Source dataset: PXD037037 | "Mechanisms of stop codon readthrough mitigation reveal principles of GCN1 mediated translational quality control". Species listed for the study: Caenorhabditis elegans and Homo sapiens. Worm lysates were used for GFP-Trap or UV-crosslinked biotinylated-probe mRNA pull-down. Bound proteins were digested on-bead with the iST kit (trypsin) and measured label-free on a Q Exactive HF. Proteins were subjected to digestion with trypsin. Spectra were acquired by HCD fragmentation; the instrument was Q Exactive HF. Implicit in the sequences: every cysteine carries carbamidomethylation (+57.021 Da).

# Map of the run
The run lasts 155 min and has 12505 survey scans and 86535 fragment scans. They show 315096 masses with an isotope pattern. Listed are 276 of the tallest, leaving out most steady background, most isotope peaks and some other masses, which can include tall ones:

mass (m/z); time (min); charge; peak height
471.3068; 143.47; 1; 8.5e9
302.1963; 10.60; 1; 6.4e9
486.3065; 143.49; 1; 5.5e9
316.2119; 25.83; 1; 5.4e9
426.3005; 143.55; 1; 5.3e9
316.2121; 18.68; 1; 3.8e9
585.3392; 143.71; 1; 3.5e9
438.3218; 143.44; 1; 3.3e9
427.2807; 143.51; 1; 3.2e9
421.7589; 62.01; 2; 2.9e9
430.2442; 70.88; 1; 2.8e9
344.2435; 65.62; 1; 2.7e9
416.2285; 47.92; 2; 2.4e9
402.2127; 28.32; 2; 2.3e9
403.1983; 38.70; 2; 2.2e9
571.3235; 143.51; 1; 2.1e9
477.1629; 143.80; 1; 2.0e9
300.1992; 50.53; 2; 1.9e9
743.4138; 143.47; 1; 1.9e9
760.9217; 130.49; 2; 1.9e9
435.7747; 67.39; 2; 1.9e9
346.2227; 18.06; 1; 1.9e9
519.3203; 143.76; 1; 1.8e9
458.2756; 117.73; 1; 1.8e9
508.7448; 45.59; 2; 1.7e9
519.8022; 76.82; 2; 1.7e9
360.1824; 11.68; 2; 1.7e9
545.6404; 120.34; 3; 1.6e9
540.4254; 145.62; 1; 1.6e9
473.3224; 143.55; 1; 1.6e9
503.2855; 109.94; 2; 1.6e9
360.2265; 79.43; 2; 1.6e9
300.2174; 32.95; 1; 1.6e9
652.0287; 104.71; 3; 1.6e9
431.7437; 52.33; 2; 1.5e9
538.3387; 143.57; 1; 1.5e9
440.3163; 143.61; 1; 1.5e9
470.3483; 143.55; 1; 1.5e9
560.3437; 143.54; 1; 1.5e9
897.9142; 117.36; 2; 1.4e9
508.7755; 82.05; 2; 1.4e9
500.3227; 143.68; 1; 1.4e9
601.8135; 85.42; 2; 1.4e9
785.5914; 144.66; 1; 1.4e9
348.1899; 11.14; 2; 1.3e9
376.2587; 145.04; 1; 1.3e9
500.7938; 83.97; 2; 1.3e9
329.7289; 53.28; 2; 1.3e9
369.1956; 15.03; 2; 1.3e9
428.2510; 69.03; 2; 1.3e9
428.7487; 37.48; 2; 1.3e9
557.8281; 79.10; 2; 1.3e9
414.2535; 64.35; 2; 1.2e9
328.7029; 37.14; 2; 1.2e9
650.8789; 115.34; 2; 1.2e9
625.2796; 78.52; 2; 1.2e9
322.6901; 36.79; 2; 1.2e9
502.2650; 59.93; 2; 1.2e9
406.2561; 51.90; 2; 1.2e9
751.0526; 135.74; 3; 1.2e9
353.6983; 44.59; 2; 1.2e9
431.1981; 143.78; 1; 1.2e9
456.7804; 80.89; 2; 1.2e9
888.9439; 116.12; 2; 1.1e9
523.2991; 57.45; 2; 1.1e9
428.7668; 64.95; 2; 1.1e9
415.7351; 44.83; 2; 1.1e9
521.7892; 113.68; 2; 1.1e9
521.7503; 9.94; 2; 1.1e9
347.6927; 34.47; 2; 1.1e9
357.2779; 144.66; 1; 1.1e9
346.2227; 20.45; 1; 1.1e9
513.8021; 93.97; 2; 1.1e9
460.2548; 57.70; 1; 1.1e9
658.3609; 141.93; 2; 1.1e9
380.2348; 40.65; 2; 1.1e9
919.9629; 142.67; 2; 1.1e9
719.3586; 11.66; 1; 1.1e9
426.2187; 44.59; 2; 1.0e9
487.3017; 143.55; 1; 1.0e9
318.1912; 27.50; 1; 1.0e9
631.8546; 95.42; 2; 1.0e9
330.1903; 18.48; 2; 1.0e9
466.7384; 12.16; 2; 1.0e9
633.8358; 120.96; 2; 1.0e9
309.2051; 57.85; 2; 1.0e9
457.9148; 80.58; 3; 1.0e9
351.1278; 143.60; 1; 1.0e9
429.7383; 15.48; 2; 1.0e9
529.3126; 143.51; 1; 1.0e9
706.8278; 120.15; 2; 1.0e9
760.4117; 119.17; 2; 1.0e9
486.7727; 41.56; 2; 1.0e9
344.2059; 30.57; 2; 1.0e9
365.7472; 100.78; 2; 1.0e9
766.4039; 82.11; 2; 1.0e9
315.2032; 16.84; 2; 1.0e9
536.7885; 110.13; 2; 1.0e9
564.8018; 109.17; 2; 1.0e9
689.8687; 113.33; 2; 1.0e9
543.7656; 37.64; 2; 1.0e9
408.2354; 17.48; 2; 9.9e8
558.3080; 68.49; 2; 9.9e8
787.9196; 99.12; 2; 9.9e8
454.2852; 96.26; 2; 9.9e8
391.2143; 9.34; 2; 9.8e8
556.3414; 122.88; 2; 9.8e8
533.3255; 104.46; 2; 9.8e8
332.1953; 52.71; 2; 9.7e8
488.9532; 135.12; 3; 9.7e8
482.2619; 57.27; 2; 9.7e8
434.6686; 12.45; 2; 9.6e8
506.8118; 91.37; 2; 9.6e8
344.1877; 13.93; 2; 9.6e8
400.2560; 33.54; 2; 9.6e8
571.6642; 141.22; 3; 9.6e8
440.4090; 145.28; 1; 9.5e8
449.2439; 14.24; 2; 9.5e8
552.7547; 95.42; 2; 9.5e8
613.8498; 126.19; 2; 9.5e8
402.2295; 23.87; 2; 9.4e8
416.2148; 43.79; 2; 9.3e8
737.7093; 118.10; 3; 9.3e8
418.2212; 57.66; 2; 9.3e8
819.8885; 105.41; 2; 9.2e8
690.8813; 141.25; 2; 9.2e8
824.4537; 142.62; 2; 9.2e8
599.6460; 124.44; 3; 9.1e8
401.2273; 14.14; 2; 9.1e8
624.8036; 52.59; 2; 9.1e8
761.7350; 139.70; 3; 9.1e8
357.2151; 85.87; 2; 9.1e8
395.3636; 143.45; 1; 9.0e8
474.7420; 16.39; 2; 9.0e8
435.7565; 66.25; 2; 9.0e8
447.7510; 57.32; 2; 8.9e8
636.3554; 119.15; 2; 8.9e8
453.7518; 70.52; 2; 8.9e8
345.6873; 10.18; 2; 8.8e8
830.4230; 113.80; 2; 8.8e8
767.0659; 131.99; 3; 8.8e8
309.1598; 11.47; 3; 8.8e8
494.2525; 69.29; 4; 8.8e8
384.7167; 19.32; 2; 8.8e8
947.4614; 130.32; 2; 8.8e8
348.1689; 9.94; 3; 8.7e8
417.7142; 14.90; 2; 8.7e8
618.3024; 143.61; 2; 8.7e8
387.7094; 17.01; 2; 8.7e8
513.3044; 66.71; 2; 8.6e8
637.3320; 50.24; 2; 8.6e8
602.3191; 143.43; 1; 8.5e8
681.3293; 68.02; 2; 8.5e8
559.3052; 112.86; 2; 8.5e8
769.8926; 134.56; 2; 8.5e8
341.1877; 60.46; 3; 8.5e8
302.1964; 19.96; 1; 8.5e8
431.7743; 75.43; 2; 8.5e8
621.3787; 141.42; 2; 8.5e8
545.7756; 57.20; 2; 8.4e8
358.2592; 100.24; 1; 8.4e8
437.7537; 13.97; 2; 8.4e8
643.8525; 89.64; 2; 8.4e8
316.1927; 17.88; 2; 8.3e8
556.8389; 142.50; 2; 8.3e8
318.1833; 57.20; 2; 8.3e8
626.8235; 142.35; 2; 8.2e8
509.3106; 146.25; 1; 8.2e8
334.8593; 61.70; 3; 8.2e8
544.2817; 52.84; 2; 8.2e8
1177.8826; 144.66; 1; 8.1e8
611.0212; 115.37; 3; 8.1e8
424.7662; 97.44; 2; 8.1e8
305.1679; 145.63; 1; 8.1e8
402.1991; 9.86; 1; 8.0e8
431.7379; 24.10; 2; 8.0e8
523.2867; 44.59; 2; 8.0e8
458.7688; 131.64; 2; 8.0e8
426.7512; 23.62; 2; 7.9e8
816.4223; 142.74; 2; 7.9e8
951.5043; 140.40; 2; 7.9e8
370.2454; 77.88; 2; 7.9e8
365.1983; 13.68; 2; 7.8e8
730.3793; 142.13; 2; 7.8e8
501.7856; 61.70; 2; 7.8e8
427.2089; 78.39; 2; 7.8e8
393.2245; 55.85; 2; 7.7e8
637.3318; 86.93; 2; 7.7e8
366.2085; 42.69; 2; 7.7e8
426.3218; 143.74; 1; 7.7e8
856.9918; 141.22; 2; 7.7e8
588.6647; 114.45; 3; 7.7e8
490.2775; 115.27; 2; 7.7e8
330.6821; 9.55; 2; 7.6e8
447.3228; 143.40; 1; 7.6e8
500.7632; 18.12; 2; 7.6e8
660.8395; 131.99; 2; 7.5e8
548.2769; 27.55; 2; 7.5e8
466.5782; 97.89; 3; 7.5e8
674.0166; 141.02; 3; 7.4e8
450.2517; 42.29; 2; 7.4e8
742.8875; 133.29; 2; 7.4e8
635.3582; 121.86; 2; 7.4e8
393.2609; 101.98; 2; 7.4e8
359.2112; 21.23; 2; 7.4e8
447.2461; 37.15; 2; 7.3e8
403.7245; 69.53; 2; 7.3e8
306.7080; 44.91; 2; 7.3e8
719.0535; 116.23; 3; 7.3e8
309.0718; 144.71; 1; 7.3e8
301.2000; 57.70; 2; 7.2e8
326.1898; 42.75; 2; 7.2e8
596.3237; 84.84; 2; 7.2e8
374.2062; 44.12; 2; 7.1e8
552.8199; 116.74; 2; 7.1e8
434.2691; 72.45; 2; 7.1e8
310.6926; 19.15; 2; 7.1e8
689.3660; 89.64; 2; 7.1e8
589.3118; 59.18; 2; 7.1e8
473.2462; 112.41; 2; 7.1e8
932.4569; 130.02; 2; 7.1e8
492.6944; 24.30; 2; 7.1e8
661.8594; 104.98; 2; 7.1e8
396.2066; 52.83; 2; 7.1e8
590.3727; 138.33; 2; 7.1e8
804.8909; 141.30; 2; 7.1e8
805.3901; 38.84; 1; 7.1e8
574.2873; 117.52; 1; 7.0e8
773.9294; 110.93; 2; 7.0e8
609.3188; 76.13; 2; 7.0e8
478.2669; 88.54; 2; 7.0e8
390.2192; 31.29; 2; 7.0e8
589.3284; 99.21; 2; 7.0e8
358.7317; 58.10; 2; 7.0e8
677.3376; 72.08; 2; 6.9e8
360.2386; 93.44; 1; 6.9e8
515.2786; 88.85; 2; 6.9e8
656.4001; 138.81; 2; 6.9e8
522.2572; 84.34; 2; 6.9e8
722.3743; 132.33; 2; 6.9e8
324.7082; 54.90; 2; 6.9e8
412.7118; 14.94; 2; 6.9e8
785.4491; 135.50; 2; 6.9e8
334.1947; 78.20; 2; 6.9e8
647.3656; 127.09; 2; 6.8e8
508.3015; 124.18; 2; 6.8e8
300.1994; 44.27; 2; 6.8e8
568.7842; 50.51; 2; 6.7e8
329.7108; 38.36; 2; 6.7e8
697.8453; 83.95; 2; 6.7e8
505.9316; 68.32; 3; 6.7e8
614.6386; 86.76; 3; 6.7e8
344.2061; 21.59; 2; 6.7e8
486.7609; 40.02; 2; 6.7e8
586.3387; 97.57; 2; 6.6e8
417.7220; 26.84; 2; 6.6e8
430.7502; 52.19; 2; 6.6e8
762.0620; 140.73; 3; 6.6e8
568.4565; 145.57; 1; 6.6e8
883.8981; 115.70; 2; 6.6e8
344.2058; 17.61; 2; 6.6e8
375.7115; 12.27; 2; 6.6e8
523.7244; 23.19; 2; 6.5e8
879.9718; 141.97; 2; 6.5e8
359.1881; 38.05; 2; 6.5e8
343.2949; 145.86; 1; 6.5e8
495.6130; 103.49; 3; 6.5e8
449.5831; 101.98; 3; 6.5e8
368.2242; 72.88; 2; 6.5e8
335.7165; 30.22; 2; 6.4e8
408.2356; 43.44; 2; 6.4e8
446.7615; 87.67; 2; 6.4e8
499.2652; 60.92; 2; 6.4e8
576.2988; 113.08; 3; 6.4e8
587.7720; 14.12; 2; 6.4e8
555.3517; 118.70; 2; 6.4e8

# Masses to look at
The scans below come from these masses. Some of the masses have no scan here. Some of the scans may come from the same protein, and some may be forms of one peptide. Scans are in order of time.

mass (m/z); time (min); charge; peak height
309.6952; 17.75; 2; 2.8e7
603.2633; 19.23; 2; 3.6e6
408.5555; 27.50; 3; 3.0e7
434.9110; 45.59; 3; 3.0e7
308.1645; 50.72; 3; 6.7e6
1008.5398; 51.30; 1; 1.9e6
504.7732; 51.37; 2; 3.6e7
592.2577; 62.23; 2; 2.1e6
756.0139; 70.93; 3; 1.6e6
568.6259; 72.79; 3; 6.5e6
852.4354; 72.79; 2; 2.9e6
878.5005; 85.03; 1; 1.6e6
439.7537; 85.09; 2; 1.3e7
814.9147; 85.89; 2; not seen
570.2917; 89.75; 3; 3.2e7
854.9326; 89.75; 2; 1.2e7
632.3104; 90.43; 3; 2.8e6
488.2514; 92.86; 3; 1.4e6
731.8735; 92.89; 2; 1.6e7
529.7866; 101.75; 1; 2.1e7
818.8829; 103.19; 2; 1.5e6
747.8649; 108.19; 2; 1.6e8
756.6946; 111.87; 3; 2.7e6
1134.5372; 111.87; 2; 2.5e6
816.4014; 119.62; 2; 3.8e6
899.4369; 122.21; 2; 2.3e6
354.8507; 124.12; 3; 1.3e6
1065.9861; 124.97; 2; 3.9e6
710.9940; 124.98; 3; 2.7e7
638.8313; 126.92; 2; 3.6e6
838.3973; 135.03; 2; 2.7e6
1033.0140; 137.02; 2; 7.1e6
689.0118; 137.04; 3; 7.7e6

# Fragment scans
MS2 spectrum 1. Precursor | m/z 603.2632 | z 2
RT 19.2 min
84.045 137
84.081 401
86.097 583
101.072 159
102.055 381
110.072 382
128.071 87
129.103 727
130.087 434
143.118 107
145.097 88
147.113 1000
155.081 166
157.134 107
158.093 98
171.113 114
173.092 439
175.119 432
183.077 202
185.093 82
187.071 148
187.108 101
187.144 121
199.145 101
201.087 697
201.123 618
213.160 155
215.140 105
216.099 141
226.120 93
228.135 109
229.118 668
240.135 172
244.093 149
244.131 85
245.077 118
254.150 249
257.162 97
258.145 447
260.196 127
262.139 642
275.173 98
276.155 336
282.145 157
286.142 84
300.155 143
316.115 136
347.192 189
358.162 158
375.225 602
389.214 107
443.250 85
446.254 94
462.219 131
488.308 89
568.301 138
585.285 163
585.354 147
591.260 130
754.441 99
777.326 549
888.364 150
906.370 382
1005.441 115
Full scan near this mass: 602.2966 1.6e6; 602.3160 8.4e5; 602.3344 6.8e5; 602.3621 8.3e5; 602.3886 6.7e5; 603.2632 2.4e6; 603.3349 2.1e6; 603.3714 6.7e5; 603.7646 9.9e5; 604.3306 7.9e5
Marked peaks:
y_1: 147.113
y_2: 276.155
y_3: 347.192
y_4: 462.219
y_5: 591.260
y_7: 777.326
y_8: 906.370
y_9: 1005.441
b_2: 201.087
b_3: 300.155
y_1-H2O: 129.103
y_1-NH3: 130.087
y_2-H2O: 258.145
y_8-H2O: 888.364
b_2-H2O: 183.077
b_3-H2O: 282.145
a_1: 102.055
a_2: 173.092
internal EGE: 316.115
Imm-E-H2O: 84.045
Imm-K-NH3: 84.081
Peptide matches:
* EAVEGEEDAEK | 0.99

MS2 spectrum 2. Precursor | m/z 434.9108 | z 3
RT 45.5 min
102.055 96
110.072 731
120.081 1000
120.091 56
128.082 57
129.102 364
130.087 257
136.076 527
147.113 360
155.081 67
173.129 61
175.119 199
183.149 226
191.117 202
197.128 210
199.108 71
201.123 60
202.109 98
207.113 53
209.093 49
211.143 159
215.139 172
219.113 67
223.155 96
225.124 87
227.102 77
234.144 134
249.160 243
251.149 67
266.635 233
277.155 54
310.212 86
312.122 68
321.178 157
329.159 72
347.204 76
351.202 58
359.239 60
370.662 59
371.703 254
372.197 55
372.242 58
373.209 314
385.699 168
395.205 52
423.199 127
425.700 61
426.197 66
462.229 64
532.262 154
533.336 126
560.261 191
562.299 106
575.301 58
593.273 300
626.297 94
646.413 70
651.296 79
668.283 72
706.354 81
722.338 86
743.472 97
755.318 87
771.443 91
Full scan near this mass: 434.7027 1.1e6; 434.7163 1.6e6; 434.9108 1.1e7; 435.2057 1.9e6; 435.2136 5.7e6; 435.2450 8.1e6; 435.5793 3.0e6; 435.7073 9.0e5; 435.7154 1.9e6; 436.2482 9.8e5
Marked peaks:
y_1: 147.113
y_2: 234.144
y_3: 321.178
y_5: 533.336
y_6: 646.413
y_7: 743.472
y_7++: 372.242
b_2: 251.149
b_4: 423.199
b_5: 560.261
b_6++: 329.159
b_7++: 385.699
y_1-H2O: 129.102
y_1-NH3: 130.087
a_2: 223.155
a_4: 395.205
a_5: 532.262
internal PLV: 310.212
Imm-H: 110.072
Peptide matches:
* HLDGHPLVLSSK | 0.99
Likely also present: YLMDATR (2+, m/z 435.21): y_1 175.119, b_2 277.155, y_3 347.204, y_4 462.229, y_5 593.273, y_6 706.354

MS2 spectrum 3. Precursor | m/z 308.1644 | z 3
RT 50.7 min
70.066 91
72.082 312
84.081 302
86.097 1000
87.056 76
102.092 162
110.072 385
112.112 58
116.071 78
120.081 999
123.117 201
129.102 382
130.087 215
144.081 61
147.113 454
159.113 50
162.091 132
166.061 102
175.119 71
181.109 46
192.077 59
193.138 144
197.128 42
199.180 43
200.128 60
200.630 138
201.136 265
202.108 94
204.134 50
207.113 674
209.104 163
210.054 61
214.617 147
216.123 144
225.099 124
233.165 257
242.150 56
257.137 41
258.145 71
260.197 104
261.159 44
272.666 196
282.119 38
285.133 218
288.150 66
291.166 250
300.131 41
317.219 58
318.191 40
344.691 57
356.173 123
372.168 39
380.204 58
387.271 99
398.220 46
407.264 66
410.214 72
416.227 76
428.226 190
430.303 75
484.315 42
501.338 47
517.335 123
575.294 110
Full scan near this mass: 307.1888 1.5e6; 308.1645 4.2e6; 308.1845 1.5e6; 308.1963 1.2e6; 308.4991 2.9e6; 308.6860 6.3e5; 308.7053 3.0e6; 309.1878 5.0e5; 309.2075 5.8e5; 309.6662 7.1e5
Marked peaks:
y_1: 147.113
y_2: 204.134
y_3: 291.166
y_4: 428.226
y_4++: 214.617
y_5: 575.294
y_5++: 288.150
y_6++: 344.691
y_1-H2O: 129.102
y_1-NH3: 130.087
y_4-H2O: 410.214
a_2: 207.113
internal HS: 225.099
internal FL-CO: 233.165
internal FH-CO: 257.137
internal FL: 261.159
internal HSG: 282.119
internal FH: 285.133
internal FHS: 372.168
internal LFH: 398.220
Imm-K-NH3: 84.081
Imm-L/I: 86.097
Imm-H: 110.072
Imm-F: 120.081
Peptide matches:
* SFLFHSGK | 0.99

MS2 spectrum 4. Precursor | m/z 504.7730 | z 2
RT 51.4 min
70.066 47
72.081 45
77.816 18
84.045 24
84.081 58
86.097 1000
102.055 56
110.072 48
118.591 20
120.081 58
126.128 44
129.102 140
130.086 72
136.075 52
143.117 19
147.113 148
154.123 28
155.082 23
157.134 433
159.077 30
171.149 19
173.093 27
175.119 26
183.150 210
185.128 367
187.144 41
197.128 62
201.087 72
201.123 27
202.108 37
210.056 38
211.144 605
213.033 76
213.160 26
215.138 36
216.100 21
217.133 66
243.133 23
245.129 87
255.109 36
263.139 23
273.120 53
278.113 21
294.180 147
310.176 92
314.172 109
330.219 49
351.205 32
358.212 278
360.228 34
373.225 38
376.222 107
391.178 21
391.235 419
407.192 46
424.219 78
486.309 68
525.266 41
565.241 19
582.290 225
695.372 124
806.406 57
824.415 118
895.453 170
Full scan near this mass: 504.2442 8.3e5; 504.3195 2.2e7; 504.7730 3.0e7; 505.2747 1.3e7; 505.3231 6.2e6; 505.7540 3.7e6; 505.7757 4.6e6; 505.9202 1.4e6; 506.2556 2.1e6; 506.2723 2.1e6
Marked peaks:
y_1: 147.113
y_2: 310.176
y_3: 424.219
y_4: 525.266
y_4++: 263.139
y_5: 582.290
y_6: 695.372
y_7: 824.415
y_8: 895.453
b_2: 185.128
b_3: 314.172
y_1-H2O: 129.102
y_1-NH3: 130.086
y_3-NH3: 407.192
y_7-H2O: 806.406
a_2: 157.134
internal GT: 159.077
internal AE-CO: 173.093
internal AE: 201.087
internal EL-CO: 215.138
internal TN: 216.100
internal EL: 243.133
internal GTN-H2O: 255.109
internal GTN: 273.120
internal NY: 278.113
Imm-E-H2O: 84.045
Imm-K-NH3: 84.081
Imm-L/I: 86.097
Imm-E: 102.055
Imm-Y: 136.075
Peptide matches:
* IAELGTNYK | 0.99

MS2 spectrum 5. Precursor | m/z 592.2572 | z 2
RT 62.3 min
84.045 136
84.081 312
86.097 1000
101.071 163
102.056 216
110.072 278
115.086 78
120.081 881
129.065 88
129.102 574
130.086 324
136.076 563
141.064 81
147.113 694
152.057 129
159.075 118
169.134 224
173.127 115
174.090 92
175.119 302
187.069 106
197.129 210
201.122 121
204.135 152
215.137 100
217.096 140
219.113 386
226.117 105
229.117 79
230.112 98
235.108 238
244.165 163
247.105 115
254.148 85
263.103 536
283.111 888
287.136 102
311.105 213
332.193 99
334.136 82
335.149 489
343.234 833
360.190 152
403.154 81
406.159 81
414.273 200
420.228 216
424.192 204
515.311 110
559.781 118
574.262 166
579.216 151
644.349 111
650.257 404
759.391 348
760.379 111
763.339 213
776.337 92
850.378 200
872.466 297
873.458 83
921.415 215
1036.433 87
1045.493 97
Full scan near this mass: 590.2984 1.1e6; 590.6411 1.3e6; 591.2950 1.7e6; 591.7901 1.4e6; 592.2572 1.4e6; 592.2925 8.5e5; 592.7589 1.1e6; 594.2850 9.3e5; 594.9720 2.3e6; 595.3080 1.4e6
Marked peaks:
y_1: 175.119
y_2: 335.149
y_4: 579.216
y_5: 650.257
y_6: 763.339
y_7: 850.378
y_8: 921.415
y_9: 1036.433
b_2: 263.103
b_3: 334.136
a_2: 235.108
Imm-E-H2O: 84.045
Imm-L/I: 86.097
Imm-E: 102.056
Imm-F: 120.081
Peptide matches:
* FDASLAEDCR | 0.99
Likely also present: M[+15.9949]YLDETAPVK (2+, m/z 591.79): y_1 147.113, b_2 311.105, y_3 343.234, y_4 414.273, b_3 424.192, y_7 759.391, y_8 872.466

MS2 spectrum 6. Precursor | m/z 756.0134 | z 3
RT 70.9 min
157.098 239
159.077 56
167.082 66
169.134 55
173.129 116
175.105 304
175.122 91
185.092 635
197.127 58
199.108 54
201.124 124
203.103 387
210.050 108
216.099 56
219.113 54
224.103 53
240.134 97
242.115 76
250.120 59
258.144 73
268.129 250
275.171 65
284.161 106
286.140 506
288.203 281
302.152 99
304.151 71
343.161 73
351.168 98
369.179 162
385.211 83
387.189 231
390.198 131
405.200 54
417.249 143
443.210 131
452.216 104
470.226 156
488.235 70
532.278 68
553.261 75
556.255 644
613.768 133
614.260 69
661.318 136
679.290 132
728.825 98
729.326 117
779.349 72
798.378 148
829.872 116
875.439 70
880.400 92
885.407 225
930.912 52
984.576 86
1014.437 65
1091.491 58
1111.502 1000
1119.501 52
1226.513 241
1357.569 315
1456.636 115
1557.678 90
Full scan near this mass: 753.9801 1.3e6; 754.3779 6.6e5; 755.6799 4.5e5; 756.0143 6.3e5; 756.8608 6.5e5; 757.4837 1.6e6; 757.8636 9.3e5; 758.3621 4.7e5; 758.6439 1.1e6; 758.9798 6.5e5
Marked peaks:
y_1: 175.122
y_2: 288.203
y_3: 417.249
y_4: 532.278
y_5: 661.318
y_6: 798.378
y_7: 885.407
y_7++: 443.210
y_8: 1014.437
y_9: 1111.502
y_9++: 556.255
y_10++: 613.768
y_11: 1357.569
y_11++: 679.290
y_12: 1456.636
y_12++: 728.825
y_13: 1557.678
y_13++: 779.349
y_14++: 829.872
y_15++: 880.400
y_16++: 930.912
b_2: 203.103
b_3: 304.151
b_4: 405.200
b_2-H2O: 185.092
b_3-H2O: 286.140
b_4-H2O: 387.189
b_5-H2O: 488.235
a_2: 175.105
internal TV-CO: 173.129
internal TV: 201.124
y_12++ isotope: 729.326
Peptide matches:
* TTTTTTTTVMDPESHEDEIR picked at isotope +1 | 0.99

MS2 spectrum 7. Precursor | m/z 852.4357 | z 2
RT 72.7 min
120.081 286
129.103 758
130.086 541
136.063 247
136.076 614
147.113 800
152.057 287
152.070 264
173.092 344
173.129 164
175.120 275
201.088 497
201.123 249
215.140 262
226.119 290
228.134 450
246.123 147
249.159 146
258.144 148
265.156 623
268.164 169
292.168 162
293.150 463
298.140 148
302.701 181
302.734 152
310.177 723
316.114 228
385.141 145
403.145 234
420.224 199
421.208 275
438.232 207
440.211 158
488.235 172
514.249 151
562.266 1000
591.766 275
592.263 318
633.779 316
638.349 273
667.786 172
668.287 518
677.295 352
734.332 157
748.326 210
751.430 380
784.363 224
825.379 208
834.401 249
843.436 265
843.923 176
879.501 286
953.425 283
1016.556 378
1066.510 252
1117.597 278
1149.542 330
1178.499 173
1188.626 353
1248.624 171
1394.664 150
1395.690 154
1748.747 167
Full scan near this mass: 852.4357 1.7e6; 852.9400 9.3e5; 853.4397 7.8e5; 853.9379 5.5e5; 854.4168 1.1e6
Marked peaks:
y_1: 147.113
y_2: 310.177
y_3: 438.232
y_5: 638.349
y_6: 751.430
y_7: 879.501
y_8: 1016.556
y_9: 1117.597
y_10: 1188.626
b_2: 201.088
b_3: 316.114
b_4: 403.145
b_8: 825.379
b_9: 953.425
b_10: 1066.510
b_13: 1394.664
y_1-H2O: 129.103
y_1-NH3: 130.086
y_2-NH3: 293.150
y_3-H2O: 420.224
y_3-NH3: 421.208
b_4-H2O: 385.141
b_11-H2O: 1149.542
b_12-H2O: 1248.624
a_2: 173.092
p-H2O++: 843.436
p-NH3++: 843.923
internal SL-CO: 173.129
internal SL: 201.123
internal LT: 215.140
internal VQ: 228.134
Imm-Y: 136.076
Peptide matches:
* AEDSLATHQLTVQYK | 0.99

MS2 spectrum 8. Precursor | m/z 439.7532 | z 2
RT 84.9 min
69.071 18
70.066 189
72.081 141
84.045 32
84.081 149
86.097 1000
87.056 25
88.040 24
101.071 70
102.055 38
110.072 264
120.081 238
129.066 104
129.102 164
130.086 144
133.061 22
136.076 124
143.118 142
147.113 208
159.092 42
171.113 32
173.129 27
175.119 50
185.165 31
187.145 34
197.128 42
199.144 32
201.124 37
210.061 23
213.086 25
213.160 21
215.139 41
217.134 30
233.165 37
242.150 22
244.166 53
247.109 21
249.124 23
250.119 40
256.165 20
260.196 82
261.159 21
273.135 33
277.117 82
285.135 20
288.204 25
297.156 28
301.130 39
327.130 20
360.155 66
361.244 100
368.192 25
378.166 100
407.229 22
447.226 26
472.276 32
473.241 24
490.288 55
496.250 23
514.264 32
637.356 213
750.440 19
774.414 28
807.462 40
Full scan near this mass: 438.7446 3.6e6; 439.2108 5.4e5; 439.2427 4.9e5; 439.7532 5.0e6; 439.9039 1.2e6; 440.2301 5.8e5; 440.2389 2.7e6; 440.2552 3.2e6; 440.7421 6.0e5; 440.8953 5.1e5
Marked peaks:
y_1: 147.113
y_2: 260.196
y_3: 361.244
y_4: 490.288
y_5: 637.356
y_6: 750.440
y_7: 807.462
b_2: 129.066
b_3: 242.150
y_1-H2O: 129.102
y_1-NH3: 130.086
y_4-H2O: 472.276
a_2: 101.071
internal GI-CO: 143.118
internal GI: 171.113
internal TI-CO: 187.145
internal TI-H2O: 197.128
internal TI: 215.139
internal IF-CO: 233.165
internal FE-CO: 249.124
internal IF: 261.159
internal FE: 277.117
internal FET-H2O: 360.155
internal FET: 378.166
internal GIFE: 447.226
Imm-E-H2O: 84.045
Imm-K-NH3: 84.081
Imm-L/I: 86.097
Imm-E: 102.055
Imm-F: 120.081
Peptide matches:
* AGIFETIK | 0.99

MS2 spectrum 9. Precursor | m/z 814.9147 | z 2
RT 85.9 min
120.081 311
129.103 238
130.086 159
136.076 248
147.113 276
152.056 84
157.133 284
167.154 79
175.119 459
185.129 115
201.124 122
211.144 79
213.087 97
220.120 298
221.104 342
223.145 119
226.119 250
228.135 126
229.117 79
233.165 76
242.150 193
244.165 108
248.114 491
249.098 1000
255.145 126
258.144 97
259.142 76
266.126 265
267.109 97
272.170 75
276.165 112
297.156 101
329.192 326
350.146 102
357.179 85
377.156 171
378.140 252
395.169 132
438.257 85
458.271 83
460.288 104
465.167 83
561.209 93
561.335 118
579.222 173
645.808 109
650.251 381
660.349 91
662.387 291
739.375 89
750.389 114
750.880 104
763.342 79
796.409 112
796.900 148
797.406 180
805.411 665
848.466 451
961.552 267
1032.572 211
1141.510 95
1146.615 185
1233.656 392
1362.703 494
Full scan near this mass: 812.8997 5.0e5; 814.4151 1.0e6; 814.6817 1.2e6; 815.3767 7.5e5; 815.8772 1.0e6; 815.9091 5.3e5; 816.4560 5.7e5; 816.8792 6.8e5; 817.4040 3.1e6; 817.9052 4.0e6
Marked peaks:
y_1: 175.119
y_2: 276.165
y_4: 460.288
y_5: 561.335
y_6: 662.387
y_7: 848.466
y_8: 961.552
y_9: 1032.572
y_10: 1146.615
y_11: 1233.656
y_12: 1362.703
y_13++: 750.389
b_2: 266.126
b_3: 395.169
y_2-NH3: 259.142
b_2-H2O: 248.114
b_2-NH3: 249.098
b_3-H2O: 377.156
b_3-NH3: 378.140
b_4-NH3: 465.167
b_5-NH3: 579.222
b_6-NH3: 650.251
b_7-NH3: 763.342
p-H2O++: 805.411
internal AL-CO: 157.133
internal AL: 185.129
internal HE: 267.109
Peptide matches:
* QHESNALWTTAITR picked at isotope +1 | 0.99

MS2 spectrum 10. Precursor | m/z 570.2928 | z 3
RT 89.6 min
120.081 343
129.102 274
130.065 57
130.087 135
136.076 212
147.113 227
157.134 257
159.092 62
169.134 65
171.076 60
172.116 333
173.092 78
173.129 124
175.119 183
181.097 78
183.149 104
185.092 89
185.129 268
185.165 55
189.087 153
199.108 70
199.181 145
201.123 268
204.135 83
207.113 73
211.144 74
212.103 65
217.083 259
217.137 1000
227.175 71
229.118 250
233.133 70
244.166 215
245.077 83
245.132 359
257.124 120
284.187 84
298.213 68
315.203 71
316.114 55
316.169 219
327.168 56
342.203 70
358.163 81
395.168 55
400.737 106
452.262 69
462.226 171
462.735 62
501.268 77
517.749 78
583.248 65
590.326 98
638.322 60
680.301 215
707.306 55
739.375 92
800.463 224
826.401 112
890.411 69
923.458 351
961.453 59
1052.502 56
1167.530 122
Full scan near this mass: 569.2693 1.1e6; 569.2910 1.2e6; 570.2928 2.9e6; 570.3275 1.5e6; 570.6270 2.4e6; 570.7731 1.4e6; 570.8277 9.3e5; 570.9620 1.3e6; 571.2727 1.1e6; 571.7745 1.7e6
Marked peaks:
y_1: 147.113
y_2: 244.166
y_3: 315.203
y_4: 452.262
y_6: 638.322
y_7: 739.375
y_8: 826.401
y_9: 923.458
y_10: 1052.502
y_11: 1167.530
b_2: 245.132
b_3: 316.169
y_1-H2O: 129.102
y_1-NH3: 130.087
y_10-H2O++: 517.749
a_2: 217.137
internal LAL: 298.213
internal LID: 342.203
internal IDE: 358.163
internal GEHA: 395.168
Peptide matches:
* MLALIDEPSTGEHAPK | 0.99

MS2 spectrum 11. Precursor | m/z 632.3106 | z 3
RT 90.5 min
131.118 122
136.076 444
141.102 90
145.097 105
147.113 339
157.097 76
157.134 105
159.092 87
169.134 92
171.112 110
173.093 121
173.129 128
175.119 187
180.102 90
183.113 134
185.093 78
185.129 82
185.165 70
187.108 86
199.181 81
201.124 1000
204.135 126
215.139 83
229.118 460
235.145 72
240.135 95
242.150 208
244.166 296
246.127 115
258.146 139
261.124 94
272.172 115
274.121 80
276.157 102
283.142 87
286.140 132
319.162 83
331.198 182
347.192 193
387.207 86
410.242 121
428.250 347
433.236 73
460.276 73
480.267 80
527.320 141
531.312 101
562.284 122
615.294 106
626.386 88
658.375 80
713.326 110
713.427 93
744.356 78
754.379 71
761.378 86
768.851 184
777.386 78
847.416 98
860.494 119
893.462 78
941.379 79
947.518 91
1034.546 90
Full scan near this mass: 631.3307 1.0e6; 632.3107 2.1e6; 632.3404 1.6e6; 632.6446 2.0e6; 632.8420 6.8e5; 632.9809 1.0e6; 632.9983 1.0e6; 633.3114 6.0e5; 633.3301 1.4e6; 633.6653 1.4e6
Marked peaks:
y_1: 147.113
y_2: 276.157
y_3: 347.192
y_4: 460.276
y_5: 531.312
y_13++: 713.326
b_2: 229.118
y_2-H2O: 258.146
y_6-H2O: 626.386
y_14-NH3++: 768.851
a_2: 201.124
Peptide matches:
* DLIQNNDDHDAIAIAEK | 0.90

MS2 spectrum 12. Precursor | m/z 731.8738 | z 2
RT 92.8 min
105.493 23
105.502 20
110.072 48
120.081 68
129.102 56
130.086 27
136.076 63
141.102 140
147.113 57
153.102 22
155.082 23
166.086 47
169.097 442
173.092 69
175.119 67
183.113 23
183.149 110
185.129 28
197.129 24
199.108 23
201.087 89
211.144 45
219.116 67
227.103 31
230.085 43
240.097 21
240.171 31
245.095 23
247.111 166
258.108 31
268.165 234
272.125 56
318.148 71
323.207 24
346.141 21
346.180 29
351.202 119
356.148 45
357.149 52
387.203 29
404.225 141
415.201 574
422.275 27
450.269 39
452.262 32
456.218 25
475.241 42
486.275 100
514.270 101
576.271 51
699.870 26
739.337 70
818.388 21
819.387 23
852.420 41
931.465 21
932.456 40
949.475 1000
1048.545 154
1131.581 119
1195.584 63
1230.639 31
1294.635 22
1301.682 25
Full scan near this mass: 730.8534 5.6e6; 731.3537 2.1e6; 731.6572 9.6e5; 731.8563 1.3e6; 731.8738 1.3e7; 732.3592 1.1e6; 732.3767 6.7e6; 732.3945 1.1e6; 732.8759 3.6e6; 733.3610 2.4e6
Marked peaks:
y_1: 175.119
y_3: 404.225
y_5: 576.271
y_6: 739.337
y_7: 852.420
y_8: 949.475
y_8++: 475.241
y_9: 1048.545
y_10: 1195.584
y_11: 1294.635
b_2: 169.097
b_3: 268.165
b_4: 415.201
b_5: 514.270
y_3-NH3: 387.203
y_8-H2O: 931.465
y_8-NH3: 932.456
y_10-CH4SO: 1131.581
y_12-CH4SO: 1301.682
b_4-CH4SO: 351.202
b_5-CH4SO: 450.269
a_2: 141.102
a_3: 240.171
a_5: 486.275
p-CH4SO++: 699.870
internal PI-CO: 183.149
internal VP: 197.129
internal PI: 211.144
internal VM[+15.9949]-CO: 219.116
internal VM[+15.9949]: 247.111
internal AVM[+15.9949]: 318.148
internal VM[+15.9949]V: 346.180
Imm-Y: 136.076
Peptide matches:
* PAVM[+15.9949]VPIYGDQTR | 0.99

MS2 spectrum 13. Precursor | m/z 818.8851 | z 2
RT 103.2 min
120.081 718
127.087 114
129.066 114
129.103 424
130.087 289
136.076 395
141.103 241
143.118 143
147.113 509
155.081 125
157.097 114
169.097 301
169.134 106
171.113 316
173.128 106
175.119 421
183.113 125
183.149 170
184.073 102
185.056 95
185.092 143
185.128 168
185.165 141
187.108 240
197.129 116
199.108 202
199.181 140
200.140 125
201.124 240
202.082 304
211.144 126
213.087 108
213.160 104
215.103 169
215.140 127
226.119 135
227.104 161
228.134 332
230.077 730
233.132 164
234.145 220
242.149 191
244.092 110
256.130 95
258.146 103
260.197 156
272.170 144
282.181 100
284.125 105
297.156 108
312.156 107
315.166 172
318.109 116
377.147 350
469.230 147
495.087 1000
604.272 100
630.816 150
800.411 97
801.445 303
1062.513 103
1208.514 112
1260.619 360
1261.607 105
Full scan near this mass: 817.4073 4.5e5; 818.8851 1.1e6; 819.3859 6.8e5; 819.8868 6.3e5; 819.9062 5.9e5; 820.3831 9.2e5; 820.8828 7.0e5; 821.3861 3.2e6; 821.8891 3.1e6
Marked peaks:
y_1: 147.113
y_2: 234.145
y_7: 801.445
y_9: 1062.513
y_11: 1260.619
y_11++: 630.816
b_2: 230.077
b_3: 377.147
y_1-H2O: 129.103
y_1-NH3: 130.087
a_2: 202.082
internal PEEL: 469.230
Imm-F: 120.081
Peptide matches:
* NDFPTCTPEELVSK | 0.90

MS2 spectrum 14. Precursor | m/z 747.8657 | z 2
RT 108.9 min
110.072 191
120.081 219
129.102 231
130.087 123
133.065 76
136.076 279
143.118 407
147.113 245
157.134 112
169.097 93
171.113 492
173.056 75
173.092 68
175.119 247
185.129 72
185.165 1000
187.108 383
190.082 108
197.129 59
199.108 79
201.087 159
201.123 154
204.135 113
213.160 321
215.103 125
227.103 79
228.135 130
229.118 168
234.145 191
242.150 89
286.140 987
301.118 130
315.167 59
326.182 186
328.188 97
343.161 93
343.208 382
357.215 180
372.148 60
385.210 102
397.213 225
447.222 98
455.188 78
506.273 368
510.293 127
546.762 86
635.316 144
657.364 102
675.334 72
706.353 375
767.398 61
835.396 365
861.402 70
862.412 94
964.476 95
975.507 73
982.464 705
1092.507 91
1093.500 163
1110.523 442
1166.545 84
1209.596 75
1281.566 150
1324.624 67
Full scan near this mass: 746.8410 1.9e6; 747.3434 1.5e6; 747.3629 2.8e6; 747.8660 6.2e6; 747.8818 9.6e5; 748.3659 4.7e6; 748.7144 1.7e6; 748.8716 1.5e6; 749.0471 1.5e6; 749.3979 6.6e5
Marked peaks:
y_1: 175.119
y_3: 343.208
y_4: 506.273
y_5: 635.316
y_6: 706.353
y_7: 835.396
y_8: 982.464
y_9: 1110.523
y_10: 1209.596
y_11: 1324.624
b_2: 171.113
b_3: 286.140
b_4: 385.210
y_3-NH3: 326.182
y_9-H2O: 1092.507
y_9-NH3: 1093.500
y_9-H2O++: 546.762
a_2: 143.118
a_4: 357.215
internal PA: 169.097
internal EA-CO: 173.092
internal DV-CO: 187.108
internal EA: 201.087
internal LD-CO: 201.123
internal DV: 215.103
internal VQ: 228.135
internal LD: 229.118
internal LDV: 328.188
internal DVQ: 343.161
Imm-F: 120.081
Imm-Y: 136.076
Peptide matches:
* GLDVQFEAEYPAR | 0.99

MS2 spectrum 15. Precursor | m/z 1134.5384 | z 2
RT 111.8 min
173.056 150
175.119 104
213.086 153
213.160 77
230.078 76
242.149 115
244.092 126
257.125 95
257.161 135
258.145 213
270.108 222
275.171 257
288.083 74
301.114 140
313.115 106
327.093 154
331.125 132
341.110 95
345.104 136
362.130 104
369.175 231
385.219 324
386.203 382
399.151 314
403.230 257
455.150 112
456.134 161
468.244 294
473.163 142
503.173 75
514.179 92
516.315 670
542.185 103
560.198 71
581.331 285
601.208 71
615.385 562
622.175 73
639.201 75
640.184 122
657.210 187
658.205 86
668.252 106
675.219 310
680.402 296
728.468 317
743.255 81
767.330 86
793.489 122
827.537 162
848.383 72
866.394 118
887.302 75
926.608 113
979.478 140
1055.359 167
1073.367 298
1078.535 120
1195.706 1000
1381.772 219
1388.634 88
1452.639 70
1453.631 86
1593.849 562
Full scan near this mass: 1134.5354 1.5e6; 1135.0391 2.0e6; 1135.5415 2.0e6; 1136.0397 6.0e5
Marked peaks:
y_2: 275.171
y_3: 403.230
y_4: 516.315
y_5: 615.385
y_6: 728.468
y_7: 827.537
y_8: 926.608
y_11: 1195.706
y_13: 1381.772
y_15: 1593.849
b_2: 173.056
b_3: 230.078
b_4: 345.104
b_5: 473.163
b_6: 560.198
b_7: 675.219
b_9: 887.302
b_11: 1073.367
y_2-H2O: 257.161
y_2-NH3: 258.145
y_3-H2O: 385.219
y_3-NH3: 386.203
b_4-H2O: 327.093
b_5-H2O: 455.150
b_5-NH3: 456.134
b_6-H2O: 542.185
b_7-H2O: 657.210
b_11-H2O: 1055.359
internal DP: 213.086
internal VI: 213.160
internal IQ: 242.149
internal DQ: 244.092
internal QQ: 257.125
internal PDG: 270.108
internal DGD: 288.083
internal GDQ: 301.114
internal DQS-H2O: 313.115
internal DQS: 331.125
internal PGDV: 369.175
internal PDGE: 399.151
internal PGDVV: 468.244
internal PGDVVI: 581.331
Peptide matches:
* GDGDQSDPDGEPGDVVIVIQQK | 0.99

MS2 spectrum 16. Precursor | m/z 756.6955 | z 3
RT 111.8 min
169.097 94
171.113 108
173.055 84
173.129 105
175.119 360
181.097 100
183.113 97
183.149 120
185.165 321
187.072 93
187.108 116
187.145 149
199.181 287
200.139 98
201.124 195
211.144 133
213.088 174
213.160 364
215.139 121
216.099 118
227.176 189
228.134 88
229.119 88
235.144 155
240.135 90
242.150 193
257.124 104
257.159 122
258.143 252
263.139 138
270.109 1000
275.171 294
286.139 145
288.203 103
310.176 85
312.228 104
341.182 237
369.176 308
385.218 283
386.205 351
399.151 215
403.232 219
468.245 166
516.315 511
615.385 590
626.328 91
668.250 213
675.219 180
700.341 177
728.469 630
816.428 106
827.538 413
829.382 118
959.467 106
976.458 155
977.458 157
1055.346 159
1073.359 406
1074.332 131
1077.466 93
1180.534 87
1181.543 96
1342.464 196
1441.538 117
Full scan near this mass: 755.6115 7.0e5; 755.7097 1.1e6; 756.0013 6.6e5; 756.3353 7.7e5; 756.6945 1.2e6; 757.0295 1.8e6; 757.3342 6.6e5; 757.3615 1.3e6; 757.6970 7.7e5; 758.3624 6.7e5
Same neutral mass as scan 15, in a different charge state and at about the same time. The peaks in common include that scan's b_7, b_11, y_2, y_3, y_4, y_5, y_6 and y_7.
Marked peaks:
y_2: 275.171
y_3: 403.232
y_4: 516.315
y_5: 615.385
y_6: 728.469
y_7: 827.538
b_2: 173.055
b_7: 675.219
b_11: 1073.359
b_14: 1342.464
b_15: 1441.538
y_2-NH3: 258.143
y_3-H2O: 385.218
y_3-NH3: 386.205
b_11-H2O: 1055.346
internal PDG: 270.109
internal VVI: 312.228
internal PGDV: 369.176
internal PDGE: 399.151
internal PGDVV: 468.245
Peptide matches:
* GDGDQSDPDGEPGDVVIVIQQK | 0.90

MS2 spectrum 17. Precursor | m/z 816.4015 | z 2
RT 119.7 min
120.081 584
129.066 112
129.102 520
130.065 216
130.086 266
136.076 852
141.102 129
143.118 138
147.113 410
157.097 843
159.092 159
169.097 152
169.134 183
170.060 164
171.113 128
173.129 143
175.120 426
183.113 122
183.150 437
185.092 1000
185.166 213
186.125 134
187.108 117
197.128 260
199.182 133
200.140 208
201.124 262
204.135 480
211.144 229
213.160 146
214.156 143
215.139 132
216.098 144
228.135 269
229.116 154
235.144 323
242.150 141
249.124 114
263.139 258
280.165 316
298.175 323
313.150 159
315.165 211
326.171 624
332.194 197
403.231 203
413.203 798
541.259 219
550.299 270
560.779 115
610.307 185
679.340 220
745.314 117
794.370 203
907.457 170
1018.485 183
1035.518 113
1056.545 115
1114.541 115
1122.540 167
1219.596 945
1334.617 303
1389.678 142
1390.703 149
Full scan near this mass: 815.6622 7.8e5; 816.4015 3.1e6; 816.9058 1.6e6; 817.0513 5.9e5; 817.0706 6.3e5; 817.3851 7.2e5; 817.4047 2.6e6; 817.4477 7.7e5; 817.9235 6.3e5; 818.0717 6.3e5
Marked peaks:
y_1: 147.113
y_2: 204.135
y_3: 332.194
y_4: 403.231
y_5: 550.299
y_6: 679.340
y_7: 794.370
y_8: 907.457
y_9: 1035.518
y_10: 1122.540
y_11: 1219.596
y_11++: 610.307
y_12: 1334.617
b_2: 185.092
b_3: 298.175
b_4: 413.203
y_1-H2O: 129.102
y_1-NH3: 130.086
y_2-H2O: 186.125
y_2-NH3: 187.108
y_3-NH3: 315.165
y_9-NH3: 1018.485
b_3-H2O: 280.165
a_2: 157.097
internal PI-CO: 183.150
internal ID-CO: 201.124
internal PI: 211.144
internal QL-CO: 214.156
internal SQ: 216.098
internal ID: 229.116
internal QL: 242.150
internal PSQ: 313.150
internal PID: 326.171
internal PSQLD: 541.259
Imm-F: 120.081
Peptide matches:
* SPIDPSQLDEFAQGK | 0.99

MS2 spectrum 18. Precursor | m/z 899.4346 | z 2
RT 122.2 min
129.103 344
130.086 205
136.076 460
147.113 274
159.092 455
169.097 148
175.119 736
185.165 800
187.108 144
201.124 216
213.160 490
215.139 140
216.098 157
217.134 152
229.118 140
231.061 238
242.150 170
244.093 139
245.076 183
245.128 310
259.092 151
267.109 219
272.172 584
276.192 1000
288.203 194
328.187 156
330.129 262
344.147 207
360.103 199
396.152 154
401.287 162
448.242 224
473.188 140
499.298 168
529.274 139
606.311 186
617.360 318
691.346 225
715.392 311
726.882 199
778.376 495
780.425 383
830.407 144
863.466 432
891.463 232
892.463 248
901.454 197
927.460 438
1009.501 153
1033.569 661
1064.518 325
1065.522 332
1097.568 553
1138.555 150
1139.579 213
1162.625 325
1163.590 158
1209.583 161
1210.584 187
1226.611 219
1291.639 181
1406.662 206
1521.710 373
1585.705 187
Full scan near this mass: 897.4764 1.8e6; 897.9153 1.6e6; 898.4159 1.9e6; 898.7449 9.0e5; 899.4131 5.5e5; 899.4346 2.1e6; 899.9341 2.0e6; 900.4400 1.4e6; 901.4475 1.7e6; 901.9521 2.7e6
Marked peaks:
y_1: 175.119
y_2: 288.203
y_3: 401.287
y_5: 617.360
y_6: 780.425
y_7: 927.460
y_9: 1097.568
y_10: 1226.611
y_13: 1585.705
b_2: 213.160
b_3: 328.187
y_7-CH4SO: 863.466
y_9-CH4SO: 1033.569
y_10-NH3: 1209.583
y_13-CH4SO: 1521.710
a_2: 185.165
internal LDD: 344.147
internal DDE: 360.103
internal LDDE: 473.188
Imm-Y: 136.076
y_10-NH3 isotope: 1210.584
Peptide matches:
* VLDDEEGIM[+15.9949]YSEIIR | 0.99

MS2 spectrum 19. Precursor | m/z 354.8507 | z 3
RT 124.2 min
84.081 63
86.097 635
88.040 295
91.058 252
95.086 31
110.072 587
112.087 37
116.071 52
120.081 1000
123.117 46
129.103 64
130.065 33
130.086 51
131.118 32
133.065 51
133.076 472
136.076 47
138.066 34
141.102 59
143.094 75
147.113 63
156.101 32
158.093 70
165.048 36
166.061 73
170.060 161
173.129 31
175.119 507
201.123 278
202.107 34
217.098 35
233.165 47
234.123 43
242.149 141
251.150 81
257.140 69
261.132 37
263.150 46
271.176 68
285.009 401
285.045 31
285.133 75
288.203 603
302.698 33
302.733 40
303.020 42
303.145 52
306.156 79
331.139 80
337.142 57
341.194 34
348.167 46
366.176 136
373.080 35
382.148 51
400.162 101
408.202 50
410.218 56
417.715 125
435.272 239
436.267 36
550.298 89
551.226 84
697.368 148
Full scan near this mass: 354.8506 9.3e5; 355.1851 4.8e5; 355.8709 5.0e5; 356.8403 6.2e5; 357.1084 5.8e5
Marked peaks:
y_1: 175.119
y_2: 288.203
y_3: 435.272
y_4: 550.298
y_5: 697.368
y_6++: 417.715
b_3: 366.176
y_1-NH3: 158.093
y_2-NH3: 271.176
b_3-H2O: 348.167
a_1: 88.040
a_2: 201.123
internal IH: 251.150
internal HF-CO: 257.140
internal HF: 285.133
internal HFD: 400.162
Imm-L/I: 86.097
Imm-H: 110.072
Imm-R-NH3: 112.087
Imm-F: 120.081
Peptide matches:
* DIHFDFLR | 0.99

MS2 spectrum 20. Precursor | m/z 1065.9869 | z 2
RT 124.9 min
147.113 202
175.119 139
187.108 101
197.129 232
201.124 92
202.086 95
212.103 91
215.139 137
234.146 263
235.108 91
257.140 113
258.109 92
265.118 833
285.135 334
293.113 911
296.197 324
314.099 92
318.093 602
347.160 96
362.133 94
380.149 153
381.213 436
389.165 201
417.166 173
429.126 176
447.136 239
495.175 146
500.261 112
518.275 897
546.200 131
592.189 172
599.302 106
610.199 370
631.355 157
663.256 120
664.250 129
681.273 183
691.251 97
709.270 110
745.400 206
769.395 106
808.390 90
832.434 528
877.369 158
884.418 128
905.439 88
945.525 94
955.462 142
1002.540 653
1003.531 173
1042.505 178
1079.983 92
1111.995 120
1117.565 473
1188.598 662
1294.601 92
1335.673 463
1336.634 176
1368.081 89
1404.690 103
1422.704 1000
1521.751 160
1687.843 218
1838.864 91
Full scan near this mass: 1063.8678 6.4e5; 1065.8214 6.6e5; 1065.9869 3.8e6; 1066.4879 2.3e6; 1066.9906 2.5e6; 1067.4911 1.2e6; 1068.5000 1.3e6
Marked peaks:
y_1: 147.113
y_2: 234.146
y_3: 381.213
y_4: 518.275
y_5: 631.355
y_6: 745.400
y_7: 832.434
y_8: 945.525
y_9: 1002.540
y_10: 1117.565
y_11: 1188.598
y_12: 1335.673
y_13: 1422.704
y_14: 1521.751
y_17: 1838.864
b_2: 293.113
b_3: 380.149
b_4: 495.175
b_5: 610.199
b_6: 709.270
y_4-H2O: 500.261
y_13-H2O: 1404.690
b_3-H2O: 362.133
b_5-H2O: 592.189
b_6-H2O: 691.251
a_2: 265.118
a_6: 681.273
internal VS: 187.108
internal IS: 201.124
internal SF: 235.108
internal HF-CO: 257.140
internal HF: 285.135
internal SDD: 318.093
internal SDDV: 417.166
internal ESDD: 447.136
Peptide matches:
* YESDDVSFADGISNIHFSK | 0.99

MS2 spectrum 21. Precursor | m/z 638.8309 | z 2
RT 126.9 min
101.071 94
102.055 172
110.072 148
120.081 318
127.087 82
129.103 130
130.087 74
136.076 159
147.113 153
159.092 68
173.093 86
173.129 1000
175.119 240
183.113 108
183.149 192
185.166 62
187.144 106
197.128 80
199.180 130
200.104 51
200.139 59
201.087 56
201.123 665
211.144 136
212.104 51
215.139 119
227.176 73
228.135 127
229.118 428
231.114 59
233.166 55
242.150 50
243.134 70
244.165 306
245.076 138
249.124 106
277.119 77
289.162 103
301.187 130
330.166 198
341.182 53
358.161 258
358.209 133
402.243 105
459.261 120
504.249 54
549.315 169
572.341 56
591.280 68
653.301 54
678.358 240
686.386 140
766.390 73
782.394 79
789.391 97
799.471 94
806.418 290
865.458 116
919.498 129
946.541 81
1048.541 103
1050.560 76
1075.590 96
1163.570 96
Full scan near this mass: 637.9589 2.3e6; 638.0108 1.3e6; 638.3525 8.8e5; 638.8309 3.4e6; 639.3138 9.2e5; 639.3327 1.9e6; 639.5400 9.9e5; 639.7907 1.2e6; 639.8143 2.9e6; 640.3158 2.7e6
Marked peaks:
y_1: 175.119
y_2: 289.162
y_3: 402.243
y_4: 549.315
y_5: 678.358
y_6: 806.418
y_7: 919.498
y_8: 1048.541
y_9: 1163.570
b_2: 229.118
b_3: 358.161
y_6-NH3: 789.391
a_2: 201.123
a_3: 330.166
Imm-Q: 101.071
Imm-E: 102.055
Imm-F: 120.081
Peptide matches:
* LDELQEFLNR | 0.99

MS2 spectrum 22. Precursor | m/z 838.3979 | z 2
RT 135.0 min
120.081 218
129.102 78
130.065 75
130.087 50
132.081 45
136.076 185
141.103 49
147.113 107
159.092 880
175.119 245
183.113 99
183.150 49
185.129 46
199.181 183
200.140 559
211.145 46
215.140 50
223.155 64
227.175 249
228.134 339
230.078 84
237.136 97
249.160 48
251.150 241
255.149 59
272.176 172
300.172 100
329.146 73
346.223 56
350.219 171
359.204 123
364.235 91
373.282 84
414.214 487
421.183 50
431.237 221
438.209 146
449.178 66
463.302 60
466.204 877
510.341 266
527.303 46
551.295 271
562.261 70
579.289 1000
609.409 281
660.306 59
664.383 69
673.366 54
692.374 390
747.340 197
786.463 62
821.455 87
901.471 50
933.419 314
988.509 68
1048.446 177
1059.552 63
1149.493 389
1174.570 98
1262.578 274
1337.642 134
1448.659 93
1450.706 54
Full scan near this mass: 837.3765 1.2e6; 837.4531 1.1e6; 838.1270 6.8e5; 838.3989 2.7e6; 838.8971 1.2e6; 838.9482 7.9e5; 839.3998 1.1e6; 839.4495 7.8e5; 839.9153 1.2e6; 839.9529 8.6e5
Marked peaks:
y_1: 175.119
y_4: 431.237
y_6: 660.306
y_7: 747.340
y_8: 933.419
y_9: 1048.446
y_10: 1149.493
y_11: 1262.578
y_12: 1448.659
b_2: 228.134
b_3: 414.214
b_4: 527.303
a_2: 200.140
Imm-W: 159.092
Peptide matches:
* NLWLTDWSNDNAAR | 0.99

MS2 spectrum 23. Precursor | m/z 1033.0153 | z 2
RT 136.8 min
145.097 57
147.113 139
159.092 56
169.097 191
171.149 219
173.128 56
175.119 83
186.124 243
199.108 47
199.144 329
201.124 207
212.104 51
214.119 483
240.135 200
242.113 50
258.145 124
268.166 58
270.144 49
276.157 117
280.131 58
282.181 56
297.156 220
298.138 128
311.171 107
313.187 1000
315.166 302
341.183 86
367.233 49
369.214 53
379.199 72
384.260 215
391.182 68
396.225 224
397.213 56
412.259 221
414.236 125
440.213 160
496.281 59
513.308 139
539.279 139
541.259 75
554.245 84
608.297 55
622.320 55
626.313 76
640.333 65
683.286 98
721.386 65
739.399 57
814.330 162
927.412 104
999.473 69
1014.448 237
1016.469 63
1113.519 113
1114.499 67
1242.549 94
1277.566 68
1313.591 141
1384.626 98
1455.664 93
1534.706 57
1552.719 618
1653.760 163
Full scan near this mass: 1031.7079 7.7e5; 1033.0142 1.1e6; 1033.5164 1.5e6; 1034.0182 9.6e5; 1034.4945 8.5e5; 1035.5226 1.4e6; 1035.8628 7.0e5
Marked peaks:
y_1: 147.113
y_2: 276.157
y_3: 391.182
y_4: 554.245
y_5: 683.286
y_6: 814.330
y_7: 927.412
y_8: 1014.448
y_9: 1113.519
y_10: 1242.549
y_11: 1313.591
y_12: 1384.626
y_13: 1455.664
y_14: 1552.719
y_15: 1653.760
b_2: 199.144
b_3: 313.187
b_4: 412.259
b_5: 513.308
y_2-H2O: 258.145
y_14-H2O: 1534.706
b_5-NH3: 496.281
a_2: 171.149
a_4: 384.260
internal PA: 169.097
internal VT-CO: 173.128
internal VN-CO: 186.124
internal TP: 199.108
internal VT: 201.124
internal VN: 214.119
internal PAA: 240.135
internal TPA: 270.144
internal NVT-H2O: 297.156
internal PAAA: 311.171
internal NVT: 315.166
internal TPAA: 341.183
internal VTPA: 369.214
internal VNVT: 414.236
internal PAAAE: 440.213
internal PAAAEV: 539.279
Peptide matches:
* VVNVTPAAAEVSLMEYDEK | 0.99

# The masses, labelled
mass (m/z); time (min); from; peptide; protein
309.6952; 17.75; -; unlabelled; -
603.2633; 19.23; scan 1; EAVEGEEDAEK; CTCHY-type domain-containing protein (O62214)
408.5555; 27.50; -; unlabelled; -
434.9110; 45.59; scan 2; HLDGHPLVLSSK; dnj-19
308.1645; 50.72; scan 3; SFLFHSGK; plp-1
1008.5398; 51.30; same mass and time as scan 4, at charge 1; IAELGTNYK; plp-1
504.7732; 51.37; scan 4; IAELGTNYK; plp-1
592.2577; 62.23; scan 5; FDASLAEDCR; tasp-1
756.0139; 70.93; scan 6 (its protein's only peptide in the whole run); TTTTTTTTVMDPESHEDEIR picked at isotope +1; Uncharacterized protein (Q23186) (rests on one peptide)
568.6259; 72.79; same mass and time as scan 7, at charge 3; AEDSLATHQLTVQYK; plp-1
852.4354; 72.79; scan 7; AEDSLATHQLTVQYK; plp-1
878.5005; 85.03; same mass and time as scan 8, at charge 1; AGIFETIK; ugt-26
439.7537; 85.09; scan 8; AGIFETIK; ugt-26
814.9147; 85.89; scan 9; QHESNALWTTAITR picked at isotope +1; Tnp_DDE_dom domain-containing protein (O18686)
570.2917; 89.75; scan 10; MLALIDEPSTGEHAPK; plp-1
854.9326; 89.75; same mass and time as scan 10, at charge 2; MLALIDEPSTGEHAPK; plp-1
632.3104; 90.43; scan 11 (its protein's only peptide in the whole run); DLIQNNDDHDAIAIAEK; C14H10.3 (rests on one peptide)
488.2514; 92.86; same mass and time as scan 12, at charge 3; PAVM[+15.9949]VPIYGDQTR; ugt-26
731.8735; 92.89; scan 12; PAVM[+15.9949]VPIYGDQTR; ugt-26
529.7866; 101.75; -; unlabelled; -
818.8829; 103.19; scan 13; NDFPTCTPEELVSK; tasp-1
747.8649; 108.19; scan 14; GLDVQFEAEYPAR; Ras modification protein ERF4 (Q9U204)
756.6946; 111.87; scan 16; GDGDQSDPDGEPGDVVIVIQQK; dnj-19
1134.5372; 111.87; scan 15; GDGDQSDPDGEPGDVVIVIQQK; dnj-19
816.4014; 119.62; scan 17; SPIDPSQLDEFAQGK; Tnp_DDE_dom domain-containing protein (O18686)
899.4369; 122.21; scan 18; VLDDEEGIM[+15.9949]YSEIIR; tasp-1
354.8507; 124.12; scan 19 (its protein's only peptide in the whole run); DIHFDFLR; rcan-1 (rests on one peptide)
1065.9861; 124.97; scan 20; YESDDVSFADGISNIHFSK; ugt-26
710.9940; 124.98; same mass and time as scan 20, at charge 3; YESDDVSFADGISNIHFSK; ugt-26
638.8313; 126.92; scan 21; LDELQEFLNR; Ras modification protein ERF4 (Q9U204)
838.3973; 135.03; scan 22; NLWLTDWSNDNAAR; mrp-4
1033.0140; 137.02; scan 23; VVNVTPAAAEVSLMEYDEK; dnj-19
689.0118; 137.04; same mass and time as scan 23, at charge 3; VVNVTPAAAEVSLMEYDEK; dnj-19

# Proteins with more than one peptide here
- Scans 2, 15, 16 and 23: 3 peptides of DNaJ domain (Prokaryotic heat shock protein) (dnj-19, O16303). These scans cover residues 261-282, 315-326 and 388-406 of its 439 residues.
- Scans 3, 4, 7 and 10: 4 peptides of Transcriptional activator plp-1 (plp-1, Q94230). These scans cover residues 13-27, 44-52, 72-87 and 174-181 of its 226 residues.
- Scans 5, 13 and 18: 3 peptides of TASPase homolog (tasp-1, G5EF83). These scans cover residues 17-26, 123-136 and 241-255 of its 331 residues.
- Scans 8, 12 and 20: 3 peptides of UDP-glucuronosyltransferase (ugt-26, H2KYQ0). These scans cover residues 323-330, 341-359 and 393-405 of its 529 residues.
- Scans 9 and 17: 2 peptides of Tnp_DDE_dom domain-containing protein (CELE_F26E4.2, O18686). These scans cover residues 7-21 and 57-70 of its 137 residues.
- Scans 14 and 21: 2 peptides of Ras modification protein ERF4 (CELE_Y57G11C.33, Q9U204). These scans cover residues 49-61 and 118-127 of its 177 residues.